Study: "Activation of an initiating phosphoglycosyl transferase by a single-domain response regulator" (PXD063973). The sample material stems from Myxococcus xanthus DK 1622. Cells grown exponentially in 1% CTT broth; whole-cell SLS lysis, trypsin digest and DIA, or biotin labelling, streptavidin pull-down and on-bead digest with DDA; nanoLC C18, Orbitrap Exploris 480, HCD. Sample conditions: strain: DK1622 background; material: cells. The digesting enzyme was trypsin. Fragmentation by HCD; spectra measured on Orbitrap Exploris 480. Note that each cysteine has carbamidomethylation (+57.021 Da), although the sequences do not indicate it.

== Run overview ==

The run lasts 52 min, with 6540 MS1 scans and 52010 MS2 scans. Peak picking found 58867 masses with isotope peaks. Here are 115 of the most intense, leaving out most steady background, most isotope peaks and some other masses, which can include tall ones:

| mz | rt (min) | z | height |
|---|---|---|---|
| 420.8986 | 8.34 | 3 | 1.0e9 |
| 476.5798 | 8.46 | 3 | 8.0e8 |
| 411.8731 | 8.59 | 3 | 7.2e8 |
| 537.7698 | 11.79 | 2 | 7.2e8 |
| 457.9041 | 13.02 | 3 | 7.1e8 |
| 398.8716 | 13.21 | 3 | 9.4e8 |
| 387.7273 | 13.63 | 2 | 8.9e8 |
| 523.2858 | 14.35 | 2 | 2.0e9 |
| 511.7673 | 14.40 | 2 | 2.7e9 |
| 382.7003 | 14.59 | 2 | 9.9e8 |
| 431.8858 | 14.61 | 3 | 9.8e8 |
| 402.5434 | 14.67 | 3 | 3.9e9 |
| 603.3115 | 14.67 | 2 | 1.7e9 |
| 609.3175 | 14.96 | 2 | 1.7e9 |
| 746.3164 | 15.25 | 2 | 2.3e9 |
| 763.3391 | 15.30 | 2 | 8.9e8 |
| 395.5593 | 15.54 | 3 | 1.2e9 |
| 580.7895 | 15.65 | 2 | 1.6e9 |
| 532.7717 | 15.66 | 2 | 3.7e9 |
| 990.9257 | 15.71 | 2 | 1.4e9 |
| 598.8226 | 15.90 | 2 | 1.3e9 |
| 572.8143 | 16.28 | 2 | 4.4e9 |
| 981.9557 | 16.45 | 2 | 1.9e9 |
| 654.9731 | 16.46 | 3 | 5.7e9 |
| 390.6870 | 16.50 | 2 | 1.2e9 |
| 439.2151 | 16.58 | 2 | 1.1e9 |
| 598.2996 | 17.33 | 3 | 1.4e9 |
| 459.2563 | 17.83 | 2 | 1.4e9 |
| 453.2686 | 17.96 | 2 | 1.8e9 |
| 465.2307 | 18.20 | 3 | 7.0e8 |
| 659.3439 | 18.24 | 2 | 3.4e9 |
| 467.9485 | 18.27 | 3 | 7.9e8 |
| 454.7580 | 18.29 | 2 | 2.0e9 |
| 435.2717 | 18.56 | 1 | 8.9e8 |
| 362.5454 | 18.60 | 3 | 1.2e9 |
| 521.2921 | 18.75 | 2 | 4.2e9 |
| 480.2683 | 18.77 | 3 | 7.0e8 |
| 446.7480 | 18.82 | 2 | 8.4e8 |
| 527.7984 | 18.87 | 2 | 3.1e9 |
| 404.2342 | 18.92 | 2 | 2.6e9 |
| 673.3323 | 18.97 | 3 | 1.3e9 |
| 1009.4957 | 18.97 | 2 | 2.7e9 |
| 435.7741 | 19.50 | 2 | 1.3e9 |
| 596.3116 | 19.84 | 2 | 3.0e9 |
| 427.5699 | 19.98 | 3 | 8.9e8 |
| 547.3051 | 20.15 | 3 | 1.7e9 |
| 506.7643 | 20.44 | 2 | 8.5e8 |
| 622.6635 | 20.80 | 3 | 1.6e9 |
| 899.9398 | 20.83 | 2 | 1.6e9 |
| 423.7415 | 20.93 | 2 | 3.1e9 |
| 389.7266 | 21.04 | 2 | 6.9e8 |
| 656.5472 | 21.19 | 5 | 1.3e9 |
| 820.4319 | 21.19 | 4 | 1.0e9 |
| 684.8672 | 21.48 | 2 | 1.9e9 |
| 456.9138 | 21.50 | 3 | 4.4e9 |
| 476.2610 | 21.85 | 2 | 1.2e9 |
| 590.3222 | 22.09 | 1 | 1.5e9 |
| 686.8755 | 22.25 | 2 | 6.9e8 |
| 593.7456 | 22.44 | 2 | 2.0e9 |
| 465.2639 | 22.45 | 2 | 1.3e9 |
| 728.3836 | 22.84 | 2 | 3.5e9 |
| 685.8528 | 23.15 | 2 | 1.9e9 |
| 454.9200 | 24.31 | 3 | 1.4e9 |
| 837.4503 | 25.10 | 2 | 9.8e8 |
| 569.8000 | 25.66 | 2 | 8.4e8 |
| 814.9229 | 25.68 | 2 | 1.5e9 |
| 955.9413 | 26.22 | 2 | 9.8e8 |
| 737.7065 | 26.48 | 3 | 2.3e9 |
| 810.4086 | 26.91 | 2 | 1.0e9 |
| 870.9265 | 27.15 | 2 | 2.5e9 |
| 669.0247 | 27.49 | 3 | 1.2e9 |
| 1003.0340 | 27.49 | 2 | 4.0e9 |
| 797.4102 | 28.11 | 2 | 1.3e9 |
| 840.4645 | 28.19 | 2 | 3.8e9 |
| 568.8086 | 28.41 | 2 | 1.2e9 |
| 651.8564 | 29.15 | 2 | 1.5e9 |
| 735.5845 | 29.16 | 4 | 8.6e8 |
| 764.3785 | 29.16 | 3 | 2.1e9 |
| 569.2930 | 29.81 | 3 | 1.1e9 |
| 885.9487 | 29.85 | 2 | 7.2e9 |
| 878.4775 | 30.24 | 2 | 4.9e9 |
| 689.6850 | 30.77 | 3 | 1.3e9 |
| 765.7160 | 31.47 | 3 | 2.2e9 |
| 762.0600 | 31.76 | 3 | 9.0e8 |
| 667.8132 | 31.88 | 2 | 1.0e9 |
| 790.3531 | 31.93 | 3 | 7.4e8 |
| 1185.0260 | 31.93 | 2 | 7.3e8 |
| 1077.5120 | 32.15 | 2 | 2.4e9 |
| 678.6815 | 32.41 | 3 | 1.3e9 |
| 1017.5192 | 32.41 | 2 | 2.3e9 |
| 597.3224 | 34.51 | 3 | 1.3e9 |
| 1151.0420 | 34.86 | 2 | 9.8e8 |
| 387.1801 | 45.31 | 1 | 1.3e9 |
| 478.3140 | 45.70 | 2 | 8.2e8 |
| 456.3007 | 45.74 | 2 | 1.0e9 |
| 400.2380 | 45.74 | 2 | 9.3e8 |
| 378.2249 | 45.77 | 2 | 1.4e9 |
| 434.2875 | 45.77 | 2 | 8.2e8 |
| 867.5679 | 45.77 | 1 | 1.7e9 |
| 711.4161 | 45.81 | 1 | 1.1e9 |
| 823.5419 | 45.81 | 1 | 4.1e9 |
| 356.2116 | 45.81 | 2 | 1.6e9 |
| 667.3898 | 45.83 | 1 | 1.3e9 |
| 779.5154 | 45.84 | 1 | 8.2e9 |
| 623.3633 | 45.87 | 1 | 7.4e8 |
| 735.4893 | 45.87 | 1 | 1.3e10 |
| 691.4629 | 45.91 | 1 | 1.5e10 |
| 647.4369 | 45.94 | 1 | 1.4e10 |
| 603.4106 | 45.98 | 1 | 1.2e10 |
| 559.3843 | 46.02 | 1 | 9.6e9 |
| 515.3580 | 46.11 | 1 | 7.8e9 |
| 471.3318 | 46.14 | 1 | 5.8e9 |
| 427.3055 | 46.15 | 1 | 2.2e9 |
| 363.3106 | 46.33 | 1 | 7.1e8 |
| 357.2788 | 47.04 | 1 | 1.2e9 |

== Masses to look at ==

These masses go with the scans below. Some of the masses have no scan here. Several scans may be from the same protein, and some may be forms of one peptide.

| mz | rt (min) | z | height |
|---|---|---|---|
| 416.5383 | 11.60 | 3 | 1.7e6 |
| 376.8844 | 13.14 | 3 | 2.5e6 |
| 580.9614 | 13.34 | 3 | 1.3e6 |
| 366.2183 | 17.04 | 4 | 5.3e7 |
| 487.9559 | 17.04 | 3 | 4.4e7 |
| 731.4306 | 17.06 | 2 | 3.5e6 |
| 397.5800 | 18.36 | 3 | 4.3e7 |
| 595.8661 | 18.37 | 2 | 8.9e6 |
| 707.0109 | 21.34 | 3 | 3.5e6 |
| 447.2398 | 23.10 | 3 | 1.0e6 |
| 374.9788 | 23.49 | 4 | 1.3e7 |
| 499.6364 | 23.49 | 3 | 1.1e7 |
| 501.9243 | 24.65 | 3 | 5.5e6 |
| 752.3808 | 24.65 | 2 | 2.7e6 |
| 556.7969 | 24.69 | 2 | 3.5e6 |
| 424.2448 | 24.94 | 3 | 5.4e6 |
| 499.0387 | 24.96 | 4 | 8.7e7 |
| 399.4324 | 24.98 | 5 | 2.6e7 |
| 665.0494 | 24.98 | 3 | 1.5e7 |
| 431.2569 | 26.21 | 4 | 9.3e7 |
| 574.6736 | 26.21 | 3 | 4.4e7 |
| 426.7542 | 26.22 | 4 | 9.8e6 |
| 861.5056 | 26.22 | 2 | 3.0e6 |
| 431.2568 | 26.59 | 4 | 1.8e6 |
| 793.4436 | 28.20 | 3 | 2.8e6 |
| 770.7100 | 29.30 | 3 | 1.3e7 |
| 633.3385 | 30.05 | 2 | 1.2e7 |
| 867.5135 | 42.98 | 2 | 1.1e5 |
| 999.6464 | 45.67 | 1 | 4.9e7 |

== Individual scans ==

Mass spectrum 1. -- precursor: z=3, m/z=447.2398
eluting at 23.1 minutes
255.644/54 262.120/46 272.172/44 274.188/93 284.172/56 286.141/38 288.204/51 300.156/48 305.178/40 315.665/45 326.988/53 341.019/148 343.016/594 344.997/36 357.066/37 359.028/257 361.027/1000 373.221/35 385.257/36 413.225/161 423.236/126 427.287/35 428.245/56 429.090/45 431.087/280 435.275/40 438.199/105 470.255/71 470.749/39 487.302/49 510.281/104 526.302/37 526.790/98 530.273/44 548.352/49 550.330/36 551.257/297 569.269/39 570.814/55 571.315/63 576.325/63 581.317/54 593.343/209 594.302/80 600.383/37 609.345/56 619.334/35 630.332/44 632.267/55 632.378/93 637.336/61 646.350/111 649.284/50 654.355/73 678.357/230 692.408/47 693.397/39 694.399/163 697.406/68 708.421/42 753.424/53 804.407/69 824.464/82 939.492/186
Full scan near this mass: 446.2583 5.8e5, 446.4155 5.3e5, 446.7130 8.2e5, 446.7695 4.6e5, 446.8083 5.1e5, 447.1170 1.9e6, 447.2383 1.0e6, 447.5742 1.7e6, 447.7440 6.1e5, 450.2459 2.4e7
Proposed peptide: GMVLDAVQLEHK
Estimated confidence: 90%
From: Molybdenum cofactor biosynthesis protein C (moaC, Q1DAX9)
Peak assignments:
284.172,y2+
526.302,y4+
654.355,y5+
753.424,y6+
824.464,y7+
939.492,y8+
470.255,y8++
526.790,y9++
576.325,y10++
637.336,y5-NH3+
569.269,b6-H2O+

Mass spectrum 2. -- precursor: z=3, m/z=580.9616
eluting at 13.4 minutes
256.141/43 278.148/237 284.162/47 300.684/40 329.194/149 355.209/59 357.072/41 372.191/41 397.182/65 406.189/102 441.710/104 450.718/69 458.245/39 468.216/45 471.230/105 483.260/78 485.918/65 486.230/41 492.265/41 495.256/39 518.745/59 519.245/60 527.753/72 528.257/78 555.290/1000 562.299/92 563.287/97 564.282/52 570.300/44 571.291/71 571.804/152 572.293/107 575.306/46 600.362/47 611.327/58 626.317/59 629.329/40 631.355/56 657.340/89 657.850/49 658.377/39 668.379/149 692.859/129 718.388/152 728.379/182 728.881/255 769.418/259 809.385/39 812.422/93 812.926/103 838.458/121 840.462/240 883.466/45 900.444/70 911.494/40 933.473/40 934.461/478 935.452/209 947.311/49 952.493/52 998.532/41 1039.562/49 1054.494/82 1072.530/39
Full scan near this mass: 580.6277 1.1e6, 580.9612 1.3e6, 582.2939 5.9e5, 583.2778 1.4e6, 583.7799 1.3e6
Proposed peptide: NNKNPSSSAATLPEGPR with an M+1 precursor
Estimated confidence: 99%
From: Glyoxalase family protein (MXAN_5527, Q1D103)
Peak assignments:
329.194,y3+
555.290,y5+
278.148,y5++
668.379,y6+
769.418,y7+
840.462,y8+
911.494,y9+
998.532,y10+
471.230,b4+
450.718,b9++
486.230,b10++
626.317,y13-H2O++
406.189,b8-H2O++
441.710,b9-H2O++
1054.494,b11-H2O+
527.753,b11-H2O++
528.257,b11-H2O++ isotope

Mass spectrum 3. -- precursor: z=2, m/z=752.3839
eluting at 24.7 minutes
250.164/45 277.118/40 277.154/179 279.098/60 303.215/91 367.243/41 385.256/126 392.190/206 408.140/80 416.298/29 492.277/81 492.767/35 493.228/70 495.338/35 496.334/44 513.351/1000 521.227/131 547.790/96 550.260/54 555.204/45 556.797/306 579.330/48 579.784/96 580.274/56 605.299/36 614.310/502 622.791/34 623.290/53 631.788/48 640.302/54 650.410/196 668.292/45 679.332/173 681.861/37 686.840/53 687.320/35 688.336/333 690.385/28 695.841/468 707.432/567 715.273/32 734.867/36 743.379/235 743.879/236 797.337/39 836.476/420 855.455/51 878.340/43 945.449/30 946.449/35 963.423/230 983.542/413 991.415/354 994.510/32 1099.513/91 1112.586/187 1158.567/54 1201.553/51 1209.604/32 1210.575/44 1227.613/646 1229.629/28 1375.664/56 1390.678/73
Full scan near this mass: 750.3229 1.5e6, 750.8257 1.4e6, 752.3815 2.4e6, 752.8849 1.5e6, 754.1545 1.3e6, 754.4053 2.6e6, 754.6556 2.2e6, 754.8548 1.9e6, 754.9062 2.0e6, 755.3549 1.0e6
Proposed peptide: LYDEFEGHPLRK
Estimated confidence: 99%
From: NADH-quinone oxidoreductase subunit C (nuoC, A0A4Y6CT84)
Peak assignments:
303.215,y2+
416.298,y3+
513.351,y4+
650.410,y5+
707.432,y6+
836.476,y7+
983.542,y8+
492.277,y8++
1112.586,y9+
556.797,y9++
1227.613,y10+
614.310,y10++
1390.678,y11+
695.841,y11++
277.154,b2+
521.227,b4+
668.292,b5+
797.337,b6+
991.415,b8+
1201.553,b10+
679.332,b11++
495.338,y4-H2O+
547.790,y9-H2O++
1209.604,y10-H2O+
605.299,y10-H2O++
686.840,y11-H2O++
493.228,a4+
640.302,a5+
963.423,a8+
743.379,precursor-H2O++
277.118,int(EF)
279.098,int(YD)
367.243,int(PLR)
408.140,int(YDE)
743.879,precursor-H2O++ isotope

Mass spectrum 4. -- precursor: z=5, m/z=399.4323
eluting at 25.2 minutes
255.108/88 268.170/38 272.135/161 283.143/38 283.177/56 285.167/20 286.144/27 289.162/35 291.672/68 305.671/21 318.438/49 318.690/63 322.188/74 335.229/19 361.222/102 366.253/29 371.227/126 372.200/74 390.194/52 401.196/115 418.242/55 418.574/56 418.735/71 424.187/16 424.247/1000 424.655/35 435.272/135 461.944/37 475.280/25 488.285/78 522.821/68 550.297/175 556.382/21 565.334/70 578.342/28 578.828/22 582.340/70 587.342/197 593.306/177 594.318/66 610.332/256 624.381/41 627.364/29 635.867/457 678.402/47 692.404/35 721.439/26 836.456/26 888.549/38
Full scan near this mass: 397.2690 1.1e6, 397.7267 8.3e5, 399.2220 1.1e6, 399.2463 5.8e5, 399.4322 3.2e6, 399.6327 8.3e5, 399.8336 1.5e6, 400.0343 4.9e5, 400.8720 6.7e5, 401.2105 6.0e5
Proposed peptide: DRQPLIPERPIKDIFR
Estimated confidence: 99%
From: NADH-quinone oxidoreductase subunit C (nuoC, A0A4Y6CT84)
Peak assignments:
322.188,y2+
435.272,y3+
550.297,y4+
678.402,y5+
522.821,y8++
587.342,y9++
635.867,y10++
424.247,y10+++
692.404,y11++
461.944,y11+++
272.135,b2+
610.332,b5+
305.671,b5++
418.242,y3-NH3+
578.342,y9-H2O++
578.828,y9-NH3++
255.108,b2-NH3+
593.306,b5-NH3+
372.200,a3+
582.340,a5+
285.167,int(RQ)
721.439,int(PERPIK)

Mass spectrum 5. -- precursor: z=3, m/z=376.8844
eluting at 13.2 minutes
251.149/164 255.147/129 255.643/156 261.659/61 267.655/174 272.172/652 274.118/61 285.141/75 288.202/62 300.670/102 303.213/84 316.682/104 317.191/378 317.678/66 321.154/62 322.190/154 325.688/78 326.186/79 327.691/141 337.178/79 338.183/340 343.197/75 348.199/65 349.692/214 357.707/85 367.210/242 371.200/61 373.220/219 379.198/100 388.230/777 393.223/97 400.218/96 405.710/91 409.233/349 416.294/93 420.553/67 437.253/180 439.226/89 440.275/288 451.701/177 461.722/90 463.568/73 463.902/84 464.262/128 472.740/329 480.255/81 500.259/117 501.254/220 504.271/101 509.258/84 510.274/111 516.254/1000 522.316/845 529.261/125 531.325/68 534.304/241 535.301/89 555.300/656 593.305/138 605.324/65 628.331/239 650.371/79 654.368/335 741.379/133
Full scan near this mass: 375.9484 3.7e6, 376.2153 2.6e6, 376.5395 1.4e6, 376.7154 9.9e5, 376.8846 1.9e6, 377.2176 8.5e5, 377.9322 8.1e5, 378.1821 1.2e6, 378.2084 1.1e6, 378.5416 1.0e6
Proposed peptide: VEKGDVLAAAR
Estimated confidence: 90%
From: Molybdenum cofactor biosynthesis protein C (moaC, Q1DAX9)
Peak assignments:
317.191,y3+
388.230,y4+
529.261,b5+
628.331,b6+
371.200,y4-NH3+
349.692,y7-NH3++

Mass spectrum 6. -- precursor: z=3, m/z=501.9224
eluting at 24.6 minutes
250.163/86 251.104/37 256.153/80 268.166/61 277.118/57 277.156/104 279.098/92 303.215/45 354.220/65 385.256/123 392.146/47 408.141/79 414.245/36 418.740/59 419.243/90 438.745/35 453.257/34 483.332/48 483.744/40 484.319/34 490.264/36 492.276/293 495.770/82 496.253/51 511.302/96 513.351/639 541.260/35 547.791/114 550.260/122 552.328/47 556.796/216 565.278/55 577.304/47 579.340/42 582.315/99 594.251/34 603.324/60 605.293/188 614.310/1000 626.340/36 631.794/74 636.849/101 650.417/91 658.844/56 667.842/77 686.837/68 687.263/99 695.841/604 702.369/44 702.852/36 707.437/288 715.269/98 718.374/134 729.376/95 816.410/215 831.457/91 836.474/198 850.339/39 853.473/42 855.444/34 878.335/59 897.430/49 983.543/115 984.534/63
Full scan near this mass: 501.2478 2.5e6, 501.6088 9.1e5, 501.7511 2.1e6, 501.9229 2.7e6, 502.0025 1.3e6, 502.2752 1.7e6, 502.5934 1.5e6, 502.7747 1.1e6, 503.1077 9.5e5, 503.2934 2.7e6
The same neutral mass as scan 3, at another charge and at about the same time. Recurring here: that scan's y5+, y6+, y7+, y8+, y8++, y9++, y10++ and y11++.
Proposed peptide: LYDEFEGHPLRK
Estimated confidence: 99%
From: NADH-quinone oxidoreductase subunit C (nuoC, A0A4Y6CT84)
Peak assignments:
303.215,y2+
513.351,y4+
650.417,y5+
707.437,y6+
354.220,y6++
836.474,y7+
418.740,y7++
983.543,y8+
492.276,y8++
556.796,y9++
614.310,y10++
695.841,y11++
277.156,b2+
547.791,y9-H2O++
686.837,y11-H2O++
496.253,precursor-NH3+++
251.104,int(YD-CO)
277.118,int(EF)
279.098,int(YD)
392.146,int(DEF)
408.141,int(YDE)

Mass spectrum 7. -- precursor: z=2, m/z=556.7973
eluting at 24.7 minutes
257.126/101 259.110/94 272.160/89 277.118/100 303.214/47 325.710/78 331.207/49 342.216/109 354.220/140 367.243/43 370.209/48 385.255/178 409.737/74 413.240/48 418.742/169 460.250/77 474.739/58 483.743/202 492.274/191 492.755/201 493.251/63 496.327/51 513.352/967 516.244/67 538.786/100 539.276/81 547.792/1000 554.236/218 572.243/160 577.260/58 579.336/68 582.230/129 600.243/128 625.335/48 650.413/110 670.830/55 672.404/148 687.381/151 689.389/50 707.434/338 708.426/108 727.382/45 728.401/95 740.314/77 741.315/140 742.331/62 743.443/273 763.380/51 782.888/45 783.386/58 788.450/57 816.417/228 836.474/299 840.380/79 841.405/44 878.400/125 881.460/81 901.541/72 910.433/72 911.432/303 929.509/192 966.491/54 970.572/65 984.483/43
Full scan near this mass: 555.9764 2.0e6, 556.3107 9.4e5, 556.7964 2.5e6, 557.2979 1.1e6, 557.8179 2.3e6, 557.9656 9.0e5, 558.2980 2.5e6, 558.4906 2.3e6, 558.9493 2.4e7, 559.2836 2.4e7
Relative to scan 6, this peptide measures about 391.17 Da lighter. Recurring here: scan 6's y2+, y4+, y5+, y6+, y6++, y7+, y7++ and y8++.
Proposed peptide: EFEGHPLRK
Estimated confidence: 99%
From: NADH-quinone oxidoreductase subunit C (nuoC, A0A4Y6CT84)
Peak assignments:
303.214,y2+
513.352,y4+
650.413,y5+
325.710,y5++
707.434,y6+
354.220,y6++
836.474,y7+
418.742,y7++
492.274,y8++
277.118,b2+
600.243,b5+
966.491,b8+
483.743,b8++
496.327,y4-NH3+
409.737,y7-H2O++
259.110,b2-H2O+
582.230,b5-H2O+
474.739,b8-H2O++
547.792,precursor-H2O++
367.243,int(PLR)

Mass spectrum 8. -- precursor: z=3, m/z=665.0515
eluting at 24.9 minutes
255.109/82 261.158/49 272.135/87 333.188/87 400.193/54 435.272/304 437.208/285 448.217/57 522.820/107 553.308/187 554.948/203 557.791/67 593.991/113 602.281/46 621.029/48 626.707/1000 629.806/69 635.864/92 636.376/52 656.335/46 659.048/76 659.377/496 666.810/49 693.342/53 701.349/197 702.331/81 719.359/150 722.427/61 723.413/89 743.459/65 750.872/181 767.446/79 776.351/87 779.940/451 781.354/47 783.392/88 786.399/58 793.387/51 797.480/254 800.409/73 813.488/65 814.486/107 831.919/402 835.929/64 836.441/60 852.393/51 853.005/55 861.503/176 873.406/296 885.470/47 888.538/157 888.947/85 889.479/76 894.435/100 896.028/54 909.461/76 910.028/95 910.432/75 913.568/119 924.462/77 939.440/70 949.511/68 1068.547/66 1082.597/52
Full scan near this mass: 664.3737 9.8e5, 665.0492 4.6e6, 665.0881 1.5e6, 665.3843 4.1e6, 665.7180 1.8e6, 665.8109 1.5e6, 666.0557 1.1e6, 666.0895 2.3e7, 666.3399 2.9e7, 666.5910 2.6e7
The same neutral mass as scan 4, in a different charge state and at about the same time. Shared peaks include that scan's b2+, y3+, y8++ and y10++.
Proposed peptide: DRQPLIPERPIKDIFR
Estimated confidence: 99%
From: NADH-quinone oxidoreductase subunit C (nuoC, A0A4Y6CT84)
Peak assignments:
435.272,y3+
888.538,y7+
522.820,y8++
635.864,y10++
797.480,y13++
861.503,y14++
626.707,y15+++
272.135,b2+
400.193,b3+
723.413,b6+
949.511,b8+
553.308,b9++
722.427,b12++
779.940,b13++
910.028,b15++
853.005,y14-NH3++
255.109,b2-NH3+
659.048,precursor-H2O+++
659.377,precursor-NH3+++

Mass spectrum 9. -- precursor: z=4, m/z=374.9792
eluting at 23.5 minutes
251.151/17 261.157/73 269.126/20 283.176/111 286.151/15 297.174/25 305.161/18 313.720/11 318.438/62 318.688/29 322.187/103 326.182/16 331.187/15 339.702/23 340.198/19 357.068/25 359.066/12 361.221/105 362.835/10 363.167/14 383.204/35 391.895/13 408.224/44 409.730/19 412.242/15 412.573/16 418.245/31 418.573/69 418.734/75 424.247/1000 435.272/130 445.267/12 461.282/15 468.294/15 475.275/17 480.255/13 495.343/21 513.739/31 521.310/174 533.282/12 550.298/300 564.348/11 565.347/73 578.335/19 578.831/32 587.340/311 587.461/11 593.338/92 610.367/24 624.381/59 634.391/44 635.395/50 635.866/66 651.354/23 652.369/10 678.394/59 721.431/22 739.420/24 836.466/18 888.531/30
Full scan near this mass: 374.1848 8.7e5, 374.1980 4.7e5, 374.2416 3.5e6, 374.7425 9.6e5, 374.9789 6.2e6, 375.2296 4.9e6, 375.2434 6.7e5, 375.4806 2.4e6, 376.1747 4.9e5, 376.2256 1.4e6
Against scan 4, the neutral mass is about 496.24 Da lighter. Shared peaks include that scan's y2+, y3+, y4+, y5+, y9++, y10++ and y10+++.
Proposed peptide: LIPERPIKDIFR
Estimated confidence: 99%
From: NADH-quinone oxidoreductase subunit C (nuoC, A0A4Y6CT84)
Peak assignments:
322.187,y2+
435.272,y3+
550.298,y4+
678.394,y5+
339.702,y5++
888.531,y7+
587.340,y9++
391.895,y9+++
635.866,y10++
424.247,y10+++
318.438,y10++++
305.161,y2-NH3+
418.245,y3-NH3+
331.187,y5-NH3++
578.335,y9-H2O++
578.831,y9-NH3++
286.151,int(ER)
383.204,int(PER)
480.255,int(PERP)
495.343,int(RPIK)
593.338,int(PERPI)
721.431,int(PERPIK)
318.688,y10++++ isotope

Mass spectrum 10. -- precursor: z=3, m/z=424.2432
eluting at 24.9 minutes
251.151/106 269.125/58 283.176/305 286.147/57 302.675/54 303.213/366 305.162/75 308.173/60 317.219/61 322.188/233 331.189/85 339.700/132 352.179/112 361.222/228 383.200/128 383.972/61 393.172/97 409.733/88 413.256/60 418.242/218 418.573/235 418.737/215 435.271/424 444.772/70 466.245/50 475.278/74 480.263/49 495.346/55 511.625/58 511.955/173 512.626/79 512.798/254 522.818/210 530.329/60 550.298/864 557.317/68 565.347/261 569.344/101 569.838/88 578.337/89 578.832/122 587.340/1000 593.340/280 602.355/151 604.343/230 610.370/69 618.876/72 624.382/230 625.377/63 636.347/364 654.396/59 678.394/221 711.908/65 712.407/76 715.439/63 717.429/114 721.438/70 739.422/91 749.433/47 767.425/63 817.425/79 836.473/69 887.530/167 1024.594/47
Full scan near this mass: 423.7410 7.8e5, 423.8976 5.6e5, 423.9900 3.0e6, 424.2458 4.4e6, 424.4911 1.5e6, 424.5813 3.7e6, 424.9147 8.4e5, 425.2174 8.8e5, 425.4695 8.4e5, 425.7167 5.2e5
Against scan 9, this peptide measures about 226.18 Da lighter. Recurring here: scan 9's y2+, y3+, y4+, y5+, y5++ and y9++.
Proposed peptide: PERPIKDIFR
Estimated confidence: 90%
From: NADH-quinone oxidoreductase subunit C (nuoC, A0A4Y6CT84)
Peak assignments:
322.188,y2+
435.271,y3+
550.298,y4+
678.394,y5+
339.700,y5++
444.772,y7++
522.818,y8++
587.340,y9++
383.200,b3+
480.263,b4+
593.340,b5+
721.438,b6+
361.222,b6++
836.473,b7+
418.737,b7++
475.278,b8++
305.162,y2-NH3+
331.189,y5-NH3++
578.337,y9-H2O++
578.832,y9-NH3++
409.733,b7-H2O++
565.347,a5+
418.242,precursor-H2O+++
418.573,precursor-NH3+++

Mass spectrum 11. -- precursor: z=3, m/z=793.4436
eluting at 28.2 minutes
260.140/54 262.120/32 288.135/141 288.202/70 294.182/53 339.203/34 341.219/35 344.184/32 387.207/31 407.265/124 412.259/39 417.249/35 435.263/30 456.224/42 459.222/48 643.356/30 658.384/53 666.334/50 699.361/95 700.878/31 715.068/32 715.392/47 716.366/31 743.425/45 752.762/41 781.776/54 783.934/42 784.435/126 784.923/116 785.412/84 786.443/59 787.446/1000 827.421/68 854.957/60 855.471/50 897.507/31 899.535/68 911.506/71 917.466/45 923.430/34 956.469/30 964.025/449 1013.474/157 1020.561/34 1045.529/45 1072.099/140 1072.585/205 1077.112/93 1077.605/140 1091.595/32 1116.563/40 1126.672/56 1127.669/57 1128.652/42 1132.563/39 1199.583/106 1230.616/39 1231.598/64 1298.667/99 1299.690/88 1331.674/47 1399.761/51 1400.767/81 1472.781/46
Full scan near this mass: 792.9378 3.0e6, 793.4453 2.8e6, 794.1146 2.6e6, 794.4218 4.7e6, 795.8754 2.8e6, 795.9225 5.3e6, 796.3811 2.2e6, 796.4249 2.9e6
Proposed peptide: QPLIPERPIKDIFRGPGTSGLS
Estimated confidence: 60%
Also possible: other, probability 40%
From: NADH-quinone oxidoreductase subunit C (nuoC, A0A4Y6CT84), if the peptide is right
Peak assignments:
1091.595,y11+
964.025,y18++
1020.561,y19++
1077.112,y20++
339.203,b3+
715.392,y14-H2O++
435.263,b4-NH3+
1072.099,b20-NH3++
787.446,precursor-H2O+++
1077.605,y20++ isotope
Apparently also in the isolation window: GKTGDNLLQQLELR (2+), giving y2+ 288.202, y3+ 417.249, b5+ 459.222, y6+ 786.443, y7+ 899.535, y12+ 1399.761

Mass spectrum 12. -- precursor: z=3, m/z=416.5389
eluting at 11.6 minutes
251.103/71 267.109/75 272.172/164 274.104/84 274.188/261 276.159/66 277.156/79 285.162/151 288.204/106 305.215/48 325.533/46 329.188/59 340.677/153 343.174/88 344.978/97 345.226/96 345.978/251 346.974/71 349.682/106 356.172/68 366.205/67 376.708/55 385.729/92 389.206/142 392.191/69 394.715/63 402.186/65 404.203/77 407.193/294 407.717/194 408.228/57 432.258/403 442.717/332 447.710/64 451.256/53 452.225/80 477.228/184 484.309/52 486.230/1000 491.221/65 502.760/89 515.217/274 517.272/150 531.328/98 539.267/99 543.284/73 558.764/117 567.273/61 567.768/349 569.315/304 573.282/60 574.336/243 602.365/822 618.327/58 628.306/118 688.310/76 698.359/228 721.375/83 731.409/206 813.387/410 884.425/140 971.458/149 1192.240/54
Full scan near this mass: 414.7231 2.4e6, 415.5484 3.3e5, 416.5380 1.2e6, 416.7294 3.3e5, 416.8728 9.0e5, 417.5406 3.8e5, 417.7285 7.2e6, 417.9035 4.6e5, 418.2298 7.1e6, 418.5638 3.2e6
Proposed peptide: IYSADEHSGLR
Estimated confidence: 99%
From: PilZ domain-containing protein (MXAN_5615, Q1D0R9)
Peak assignments:
288.204,y2+
345.226,y3+
432.258,y4+
569.315,y5+
285.162,y5++
698.359,y6+
349.682,y6++
813.387,y7+
407.193,y7++
884.425,y8+
442.717,y8++
971.458,y9+
486.230,y9++
567.768,y10++
277.156,b2+
276.159,y5-H2O++
340.677,y6-H2O++
477.228,y9-H2O++
558.764,y10-H2O++
251.103,int(YS)
267.109,int(EH)
274.104,int(SAD)

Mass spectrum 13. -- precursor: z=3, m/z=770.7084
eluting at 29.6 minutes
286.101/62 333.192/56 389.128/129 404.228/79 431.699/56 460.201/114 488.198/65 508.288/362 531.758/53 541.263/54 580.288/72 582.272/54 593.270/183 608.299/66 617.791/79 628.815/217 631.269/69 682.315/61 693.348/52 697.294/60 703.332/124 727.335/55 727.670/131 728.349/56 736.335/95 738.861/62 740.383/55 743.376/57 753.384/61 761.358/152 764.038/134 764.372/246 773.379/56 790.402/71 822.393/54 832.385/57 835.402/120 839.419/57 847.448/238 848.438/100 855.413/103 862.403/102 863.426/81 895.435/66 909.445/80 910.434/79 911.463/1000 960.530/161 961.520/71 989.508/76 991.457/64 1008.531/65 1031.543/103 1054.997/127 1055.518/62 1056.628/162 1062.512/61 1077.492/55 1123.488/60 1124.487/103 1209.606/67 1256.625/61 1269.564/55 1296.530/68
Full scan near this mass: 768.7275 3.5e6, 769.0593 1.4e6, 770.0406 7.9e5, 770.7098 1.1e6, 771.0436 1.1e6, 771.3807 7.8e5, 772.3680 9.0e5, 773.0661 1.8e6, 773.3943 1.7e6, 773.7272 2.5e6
Proposed peptide: unassigned

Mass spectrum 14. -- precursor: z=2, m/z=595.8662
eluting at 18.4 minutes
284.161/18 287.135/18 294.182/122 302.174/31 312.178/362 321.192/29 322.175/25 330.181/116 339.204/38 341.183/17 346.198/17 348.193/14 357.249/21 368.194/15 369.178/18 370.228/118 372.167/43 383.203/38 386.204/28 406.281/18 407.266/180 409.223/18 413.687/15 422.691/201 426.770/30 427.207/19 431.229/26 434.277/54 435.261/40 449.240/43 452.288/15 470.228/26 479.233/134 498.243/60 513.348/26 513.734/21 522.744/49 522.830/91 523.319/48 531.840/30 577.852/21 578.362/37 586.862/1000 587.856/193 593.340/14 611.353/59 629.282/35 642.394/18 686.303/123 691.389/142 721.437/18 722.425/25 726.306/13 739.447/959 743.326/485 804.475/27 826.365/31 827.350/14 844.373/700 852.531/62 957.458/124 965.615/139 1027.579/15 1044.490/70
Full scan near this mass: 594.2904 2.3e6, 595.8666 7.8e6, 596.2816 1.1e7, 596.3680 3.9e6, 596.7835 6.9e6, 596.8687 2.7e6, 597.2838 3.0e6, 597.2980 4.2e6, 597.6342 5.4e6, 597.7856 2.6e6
Proposed peptide: QPLIPERPIK
Estimated confidence: 99%
From: NADH-quinone oxidoreductase subunit C (nuoC, A0A4Y6CT84)
Peak assignments:
357.249,y3+
513.348,y4+
642.394,y5+
739.447,y6+
370.228,y6++
852.531,y7+
426.770,y7++
965.615,y8+
531.840,y9++
339.204,b3+
452.288,b4+
721.437,y6-H2O+
722.425,y6-NH3+
522.830,y9-H2O++
523.319,y9-NH3++
321.192,b3-H2O+
322.175,b3-NH3+
434.277,b4-H2O+
435.261,b4-NH3+
586.862,precursor-H2O++
383.203,int(PER)
593.340,int(PERPI)
Apparently also in the isolation window: FSITGGMADHR (2+), giving y2+ 312.178, b3+ 348.193, y3+ 427.207, b4+ 449.240, y4+ 498.243, y5+ 629.282, y6+ 686.303, y7+ 743.326, y8+ 844.373, y9+ 957.458, y10+ 1044.490

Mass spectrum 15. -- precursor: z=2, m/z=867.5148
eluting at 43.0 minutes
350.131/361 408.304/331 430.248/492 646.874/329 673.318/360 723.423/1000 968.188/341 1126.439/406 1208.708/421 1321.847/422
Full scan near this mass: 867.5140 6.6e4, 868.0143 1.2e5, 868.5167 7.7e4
Proposed peptide: LEGLLSLATLPPVPWK
Estimated confidence: 60%
Also possible: other, probability 40%
From: PilZ domain-containing protein (MXAN_5615, Q1D0R9), if the peptide is right
Peak assignments:
430.248,y3+
723.423,y6+
1208.708,y11+

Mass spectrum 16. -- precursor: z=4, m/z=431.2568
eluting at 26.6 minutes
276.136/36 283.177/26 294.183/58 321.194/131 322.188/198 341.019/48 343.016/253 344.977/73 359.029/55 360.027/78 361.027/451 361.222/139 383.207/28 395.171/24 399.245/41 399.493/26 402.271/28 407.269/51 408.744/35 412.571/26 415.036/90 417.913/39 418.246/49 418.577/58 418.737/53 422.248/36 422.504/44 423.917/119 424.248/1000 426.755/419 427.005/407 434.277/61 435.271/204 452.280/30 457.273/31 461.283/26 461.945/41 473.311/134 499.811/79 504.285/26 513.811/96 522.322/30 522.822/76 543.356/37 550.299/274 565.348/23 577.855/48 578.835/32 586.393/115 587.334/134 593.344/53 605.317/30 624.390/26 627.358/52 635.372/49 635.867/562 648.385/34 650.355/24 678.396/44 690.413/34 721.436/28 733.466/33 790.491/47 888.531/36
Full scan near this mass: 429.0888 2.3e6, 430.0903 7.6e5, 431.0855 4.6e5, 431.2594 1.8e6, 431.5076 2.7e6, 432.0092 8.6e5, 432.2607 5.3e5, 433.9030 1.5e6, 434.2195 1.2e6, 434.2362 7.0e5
Against scan 9, the neutral mass is about 225.11 Da heavier. Shared peaks include scan 9's y2+, y3+, y4+, y5+, y7+, y9++, y10++ and y10+++.
Proposed peptide: QPLIPERPIKDIFR
Estimated confidence: 99%
From: NADH-quinone oxidoreductase subunit C (nuoC, A0A4Y6CT84)
Peak assignments:
322.188,y2+
435.271,y3+
550.299,y4+
678.396,y5+
888.531,y7+
587.334,y9++
635.867,y10++
424.248,y10+++
461.945,y11+++
399.245,y13++++
522.822,b9++
418.246,y3-NH3+
578.835,y9-NH3++
627.358,y10-NH3++
321.194,b3-H2O+
434.277,b4-H2O+
408.744,b7-H2O++
457.273,b8-H2O++
513.811,b9-H2O++
577.855,b10-H2O++
635.372,b11-H2O++
426.755,precursor-H2O++++
427.005,precursor-NH3++++
383.207,int(PER)
504.285,int(KDIF)
593.344,int(PERPI)
721.436,int(PERPIK)
399.493,y13++++ isotope

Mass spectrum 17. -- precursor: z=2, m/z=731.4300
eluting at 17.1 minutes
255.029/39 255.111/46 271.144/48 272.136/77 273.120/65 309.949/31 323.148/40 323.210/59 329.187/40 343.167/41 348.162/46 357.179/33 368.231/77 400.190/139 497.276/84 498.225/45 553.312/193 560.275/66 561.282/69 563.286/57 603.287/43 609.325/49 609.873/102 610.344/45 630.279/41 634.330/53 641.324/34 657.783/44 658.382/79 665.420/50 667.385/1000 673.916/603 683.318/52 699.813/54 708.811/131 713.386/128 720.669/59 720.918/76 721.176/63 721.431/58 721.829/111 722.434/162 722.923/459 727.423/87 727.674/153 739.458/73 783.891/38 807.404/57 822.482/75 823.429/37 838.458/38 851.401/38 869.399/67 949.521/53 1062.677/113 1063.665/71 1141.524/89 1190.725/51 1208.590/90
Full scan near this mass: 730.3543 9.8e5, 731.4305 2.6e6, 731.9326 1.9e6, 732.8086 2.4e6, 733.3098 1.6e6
Relative to scan 8, the neutral mass is about 531.29 Da lighter. The peaks in common include scan 8's b2+, b3+, b8+ and b9++.
Proposed peptide: DRQPLIPERPIK
Estimated confidence: 99%
From: NADH-quinone oxidoreductase subunit C (nuoC, A0A4Y6CT84)
Peak assignments:
739.458,y6+
1062.677,y9+
1190.725,y10+
673.916,y11++
272.136,b2+
400.190,b3+
949.521,b8+
553.312,b9++
658.382,b11++
721.431,y6-H2O+
255.111,b2-NH3+
722.434,precursor-H2O++
722.923,precursor-NH3++

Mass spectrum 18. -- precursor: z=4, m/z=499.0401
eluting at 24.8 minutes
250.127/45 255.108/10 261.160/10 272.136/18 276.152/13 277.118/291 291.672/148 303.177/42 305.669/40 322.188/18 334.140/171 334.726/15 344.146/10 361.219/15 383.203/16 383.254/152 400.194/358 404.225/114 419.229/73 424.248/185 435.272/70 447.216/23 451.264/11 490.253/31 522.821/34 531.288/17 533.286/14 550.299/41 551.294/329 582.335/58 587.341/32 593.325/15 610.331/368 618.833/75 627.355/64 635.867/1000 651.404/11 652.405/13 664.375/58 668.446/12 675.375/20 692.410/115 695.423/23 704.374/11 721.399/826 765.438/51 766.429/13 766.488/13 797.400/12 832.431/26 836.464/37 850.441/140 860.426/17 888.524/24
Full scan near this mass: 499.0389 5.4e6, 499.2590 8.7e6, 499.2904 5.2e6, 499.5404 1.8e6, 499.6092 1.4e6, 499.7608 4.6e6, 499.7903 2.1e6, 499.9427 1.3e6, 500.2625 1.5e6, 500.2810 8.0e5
The same neutral mass as scan 8, in a different charge state and at about the same time. The peaks in common include that scan's b2+, b3+, y3+, y7+, y8++ and y10++.
Proposed peptide: DRQPLIPERPIKDIFR
Estimated confidence: 99%
From: NADH-quinone oxidoreductase subunit C (nuoC, A0A4Y6CT84)
Peak assignments:
322.188,y2+
435.272,y3+
550.299,y4+
888.524,y7+
522.821,y8++
587.341,y9++
635.867,y10++
424.248,y10+++
692.410,y11++
272.136,b2+
400.194,b3+
610.331,b5+
305.669,b5++
627.355,y10-NH3++
255.108,b2-NH3+
593.325,b10-NH3++
582.335,a5+
261.160,int(IF)
383.203,int(PER)
Apparently also in the isolation window: FEGLFTGAR (2+), giving b2+ 277.118, y3+ 303.177, b3+ 334.140, y4+ 404.225, y5+ 551.294, y6+ 664.375, y7+ 721.399, y8+ 850.441

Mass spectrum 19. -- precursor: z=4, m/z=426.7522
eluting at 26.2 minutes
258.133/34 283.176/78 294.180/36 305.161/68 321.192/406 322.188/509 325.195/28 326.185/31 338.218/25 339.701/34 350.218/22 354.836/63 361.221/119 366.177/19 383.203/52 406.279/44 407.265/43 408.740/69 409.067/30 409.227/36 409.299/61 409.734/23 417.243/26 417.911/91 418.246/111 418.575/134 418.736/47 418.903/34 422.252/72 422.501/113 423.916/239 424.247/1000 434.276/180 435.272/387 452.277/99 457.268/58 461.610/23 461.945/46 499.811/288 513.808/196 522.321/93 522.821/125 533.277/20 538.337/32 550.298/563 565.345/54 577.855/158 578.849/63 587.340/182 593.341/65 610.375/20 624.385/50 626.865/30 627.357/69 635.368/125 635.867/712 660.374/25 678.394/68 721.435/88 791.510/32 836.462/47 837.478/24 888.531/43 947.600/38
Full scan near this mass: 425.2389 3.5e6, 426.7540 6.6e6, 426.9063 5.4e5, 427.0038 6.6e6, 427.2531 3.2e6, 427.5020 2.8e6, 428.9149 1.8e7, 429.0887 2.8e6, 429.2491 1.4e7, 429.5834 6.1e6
Proposed peptide: unknown

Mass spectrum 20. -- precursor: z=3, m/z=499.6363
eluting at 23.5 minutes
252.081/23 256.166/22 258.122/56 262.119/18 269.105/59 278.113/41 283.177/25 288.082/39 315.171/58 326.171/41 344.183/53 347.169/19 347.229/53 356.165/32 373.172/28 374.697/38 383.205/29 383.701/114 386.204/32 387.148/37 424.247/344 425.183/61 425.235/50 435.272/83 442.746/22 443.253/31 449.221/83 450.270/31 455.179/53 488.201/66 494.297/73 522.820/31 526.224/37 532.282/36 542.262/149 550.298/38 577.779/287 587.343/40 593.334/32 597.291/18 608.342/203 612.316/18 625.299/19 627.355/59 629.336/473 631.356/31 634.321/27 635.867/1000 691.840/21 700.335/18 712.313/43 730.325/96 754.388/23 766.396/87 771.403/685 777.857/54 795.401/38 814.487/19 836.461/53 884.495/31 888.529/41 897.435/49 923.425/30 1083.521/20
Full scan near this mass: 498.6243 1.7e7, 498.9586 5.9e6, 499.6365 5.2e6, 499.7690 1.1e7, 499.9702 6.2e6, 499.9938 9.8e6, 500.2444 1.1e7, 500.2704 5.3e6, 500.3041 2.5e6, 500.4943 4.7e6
The same neutral mass as scan 9, at another charge and at about the same time. The peaks in common include that scan's y3+, y4+, y7+, y9++, y10++ and y10+++.
Proposed peptide: LIPERPIKDIFR
Estimated confidence: 99%
From: NADH-quinone oxidoreductase subunit C (nuoC, A0A4Y6CT84)
Peak assignments:
435.272,y3+
550.298,y4+
888.529,y7+
522.820,y8++
587.343,y9++
635.867,y10++
424.247,y10+++
627.355,y10-NH3++
383.205,int(PER)

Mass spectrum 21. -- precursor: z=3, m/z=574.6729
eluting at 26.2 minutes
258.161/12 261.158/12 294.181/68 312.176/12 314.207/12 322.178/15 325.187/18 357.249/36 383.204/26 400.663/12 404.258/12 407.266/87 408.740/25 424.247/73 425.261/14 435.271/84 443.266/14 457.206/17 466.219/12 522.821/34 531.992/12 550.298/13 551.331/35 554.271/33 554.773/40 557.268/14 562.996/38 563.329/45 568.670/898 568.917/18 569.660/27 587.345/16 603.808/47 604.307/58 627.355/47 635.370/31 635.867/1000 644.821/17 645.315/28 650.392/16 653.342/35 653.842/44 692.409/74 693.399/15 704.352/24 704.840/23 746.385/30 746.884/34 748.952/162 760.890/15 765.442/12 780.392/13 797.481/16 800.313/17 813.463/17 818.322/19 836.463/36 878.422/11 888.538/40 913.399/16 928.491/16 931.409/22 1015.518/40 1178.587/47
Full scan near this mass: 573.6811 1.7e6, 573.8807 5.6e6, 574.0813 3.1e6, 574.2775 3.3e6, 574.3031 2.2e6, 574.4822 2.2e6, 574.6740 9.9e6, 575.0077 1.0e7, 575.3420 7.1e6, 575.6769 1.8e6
Same neutral mass as scan 16, in a different charge state and at about the same time. The peaks in common include that scan's b9++, y3+, y4+, y7+, y9++ and y10++.
Proposed peptide: QPLIPERPIKDIFR
Estimated confidence: 99%
From: NADH-quinone oxidoreductase subunit C (nuoC, A0A4Y6CT84)
Peak assignments:
435.271,y3+
550.298,y4+
888.538,y7+
587.345,y9++
635.867,y10++
692.409,y11++
748.952,y12++
797.481,y13++
531.992,y13+++
522.821,b9++
627.355,y10-NH3++
322.178,b3-NH3+
408.740,b7-H2O++
635.370,b11-H2O++
765.442,b13-H2O++
568.670,precursor-H2O+++
261.158,int(IF)
383.204,int(PER)
Apparently also in the isolation window: SLITQYSDYVGHPIK (3+), giving b3+ 314.207, y3+ 357.249, y5+ 551.331, y7+ 813.463, y8+ 928.491, y9+ 1015.518, y10+ 1178.587

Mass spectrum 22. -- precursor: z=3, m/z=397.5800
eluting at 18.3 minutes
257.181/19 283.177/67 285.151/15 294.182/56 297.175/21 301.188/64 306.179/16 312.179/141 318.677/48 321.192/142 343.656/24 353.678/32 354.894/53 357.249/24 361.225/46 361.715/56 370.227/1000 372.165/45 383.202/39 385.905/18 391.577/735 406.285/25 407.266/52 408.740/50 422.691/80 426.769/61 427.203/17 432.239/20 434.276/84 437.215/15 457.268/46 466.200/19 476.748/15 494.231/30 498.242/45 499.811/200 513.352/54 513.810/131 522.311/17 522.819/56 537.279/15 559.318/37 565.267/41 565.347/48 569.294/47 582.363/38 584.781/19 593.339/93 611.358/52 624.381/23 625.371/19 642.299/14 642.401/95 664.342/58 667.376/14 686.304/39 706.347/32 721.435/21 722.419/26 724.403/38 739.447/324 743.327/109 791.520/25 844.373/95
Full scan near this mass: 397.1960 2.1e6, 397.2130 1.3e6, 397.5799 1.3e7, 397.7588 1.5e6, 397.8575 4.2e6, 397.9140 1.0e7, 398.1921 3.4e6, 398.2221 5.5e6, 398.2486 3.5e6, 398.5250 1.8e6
The same neutral mass as scan 14, in a different charge state and at about the same time. Shared peaks include that scan's y3+, y4+, y5+, y6+, y6++ and y7++.
Proposed peptide: QPLIPERPIK
Estimated confidence: 99%
From: NADH-quinone oxidoreductase subunit C (nuoC, A0A4Y6CT84)
Peak assignments:
357.249,y3+
513.352,y4+
257.181,y4++
642.401,y5+
739.447,y6+
370.227,y6++
426.769,y7++
354.894,y9+++
522.819,b9++
624.381,y5-H2O+
625.371,y5-NH3+
721.435,y6-H2O+
722.419,y6-NH3+
361.225,y6-H2O++
361.715,y6-NH3++
321.192,b3-H2O+
434.276,b4-H2O+
408.740,b7-H2O++
457.268,b8-H2O++
513.810,b9-H2O++
391.577,precursor-H2O+++
383.202,int(PER)
593.339,int(PERPI)
Apparently also in the isolation window: FSITGGMADHR (3+), giving y2+ 312.179, y3+ 427.203, y4+ 498.242, y6+ 686.304, y7+ 743.327, y8+ 844.373

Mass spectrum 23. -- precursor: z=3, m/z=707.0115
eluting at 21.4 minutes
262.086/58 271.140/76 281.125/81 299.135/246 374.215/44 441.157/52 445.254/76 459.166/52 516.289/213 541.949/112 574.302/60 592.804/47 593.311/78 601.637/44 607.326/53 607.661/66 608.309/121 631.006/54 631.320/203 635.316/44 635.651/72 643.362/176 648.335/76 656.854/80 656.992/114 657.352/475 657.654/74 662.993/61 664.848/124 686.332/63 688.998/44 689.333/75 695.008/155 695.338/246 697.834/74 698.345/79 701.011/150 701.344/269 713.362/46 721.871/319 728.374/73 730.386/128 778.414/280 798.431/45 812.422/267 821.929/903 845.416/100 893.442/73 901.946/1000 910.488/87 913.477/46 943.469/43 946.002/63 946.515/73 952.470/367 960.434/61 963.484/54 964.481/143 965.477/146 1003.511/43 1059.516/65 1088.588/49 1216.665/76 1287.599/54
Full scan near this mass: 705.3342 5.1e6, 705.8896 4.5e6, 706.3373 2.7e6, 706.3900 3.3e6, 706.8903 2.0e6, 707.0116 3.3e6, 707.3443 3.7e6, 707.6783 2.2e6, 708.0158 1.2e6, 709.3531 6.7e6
Proposed peptide: GGTTCSLNLRVDDVDAAAQR
Estimated confidence: 99%
From: Glyoxalase family protein (MXAN_5527, Q1D103)
Peak assignments:
374.215,y3+
445.254,y4+
516.289,y5+
631.320,y6+
730.386,y7+
845.416,y8+
960.434,y9+
1059.516,y10+
608.309,y11++
664.848,y12++
721.871,y13++
778.414,y14++
821.929,y15++
901.946,y16++
952.470,y17++
635.316,y17+++
713.362,y7-NH3+
893.442,y16-NH3++
943.469,y17-H2O++
299.135,b4-H2O+
459.166,b5-H2O+
701.011,precursor-H2O+++
701.344,precursor-NH3+++
262.086,int(TC)
271.140,int(AAQ)
635.651,y17+++ isotope

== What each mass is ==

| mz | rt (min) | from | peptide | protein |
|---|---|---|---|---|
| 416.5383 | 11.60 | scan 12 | IYSADEHSGLR | PilZ domain-containing protein (Q1D0R9) |
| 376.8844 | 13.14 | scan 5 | VEKGDVLAAAR | moaC |
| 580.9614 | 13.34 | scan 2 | NNKNPSSSAATLPEGPR with an M+1 precursor | Glyoxalase family protein (Q1D103) |
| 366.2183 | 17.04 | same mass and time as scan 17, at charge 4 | DRQPLIPERPIK | nuoC |
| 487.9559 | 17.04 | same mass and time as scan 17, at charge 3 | DRQPLIPERPIK | nuoC |
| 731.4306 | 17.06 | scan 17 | DRQPLIPERPIK | nuoC |
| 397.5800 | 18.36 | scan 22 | QPLIPERPIK | nuoC |
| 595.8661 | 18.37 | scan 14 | QPLIPERPIK | nuoC |
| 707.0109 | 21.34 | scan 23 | GGTTCSLNLRVDDVDAAAQR | Glyoxalase family protein (Q1D103) |
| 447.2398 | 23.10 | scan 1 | GMVLDAVQLEHK | moaC |
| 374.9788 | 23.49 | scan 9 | LIPERPIKDIFR | nuoC |
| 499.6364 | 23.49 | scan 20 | LIPERPIKDIFR | nuoC |
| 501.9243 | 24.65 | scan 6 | LYDEFEGHPLRK | nuoC |
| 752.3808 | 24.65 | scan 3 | LYDEFEGHPLRK | nuoC |
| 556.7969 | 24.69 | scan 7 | EFEGHPLRK | nuoC |
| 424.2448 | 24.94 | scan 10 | PERPIKDIFR | nuoC |
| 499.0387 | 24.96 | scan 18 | DRQPLIPERPIKDIFR | nuoC |
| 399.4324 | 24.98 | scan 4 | DRQPLIPERPIKDIFR | nuoC |
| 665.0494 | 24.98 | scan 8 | DRQPLIPERPIKDIFR | nuoC |
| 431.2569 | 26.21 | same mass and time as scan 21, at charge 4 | QPLIPERPIKDIFR | nuoC |
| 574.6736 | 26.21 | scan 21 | QPLIPERPIKDIFR | nuoC |
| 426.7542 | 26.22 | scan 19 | unassigned | - |
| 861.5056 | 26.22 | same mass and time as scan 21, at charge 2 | QPLIPERPIKDIFR | nuoC |
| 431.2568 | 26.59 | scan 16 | QPLIPERPIKDIFR | nuoC |
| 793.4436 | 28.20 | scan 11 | QPLIPERPIKDIFRGPGTSGLS (uncertain) | nuoC, if the peptide is right |
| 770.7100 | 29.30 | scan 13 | unassigned | - |
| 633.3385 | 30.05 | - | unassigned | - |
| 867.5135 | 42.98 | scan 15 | LEGLLSLATLPPVPWK (uncertain) | PilZ domain-containing protein (Q1D0R9), if the peptide is right |
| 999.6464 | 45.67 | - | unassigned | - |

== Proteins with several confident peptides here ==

- Scans 1 and 5: 2 peptides of Molybdenum cofactor biosynthesis protein C (moaC, Q1DAX9). These scans cover residues 37-47 and 122-133 of its 164 residues.
- Scans 2 and 23: 2 peptides of Glyoxalase family protein (MXAN_5527, Q1D103). These scans cover residues 2-18 and 84-103 of its 159 residues.
- Scans 3, 4, 6, 7, 8, 9, 10, 14, 16, 17, 18, 20, 21 and 22: 8 peptides of NADH-quinone oxidoreductase subunit C (nuoC, A0A4Y6CT84). These scans cover residues 132-143 and 149-164 of its 172 residues. Scan 11 may belong here too.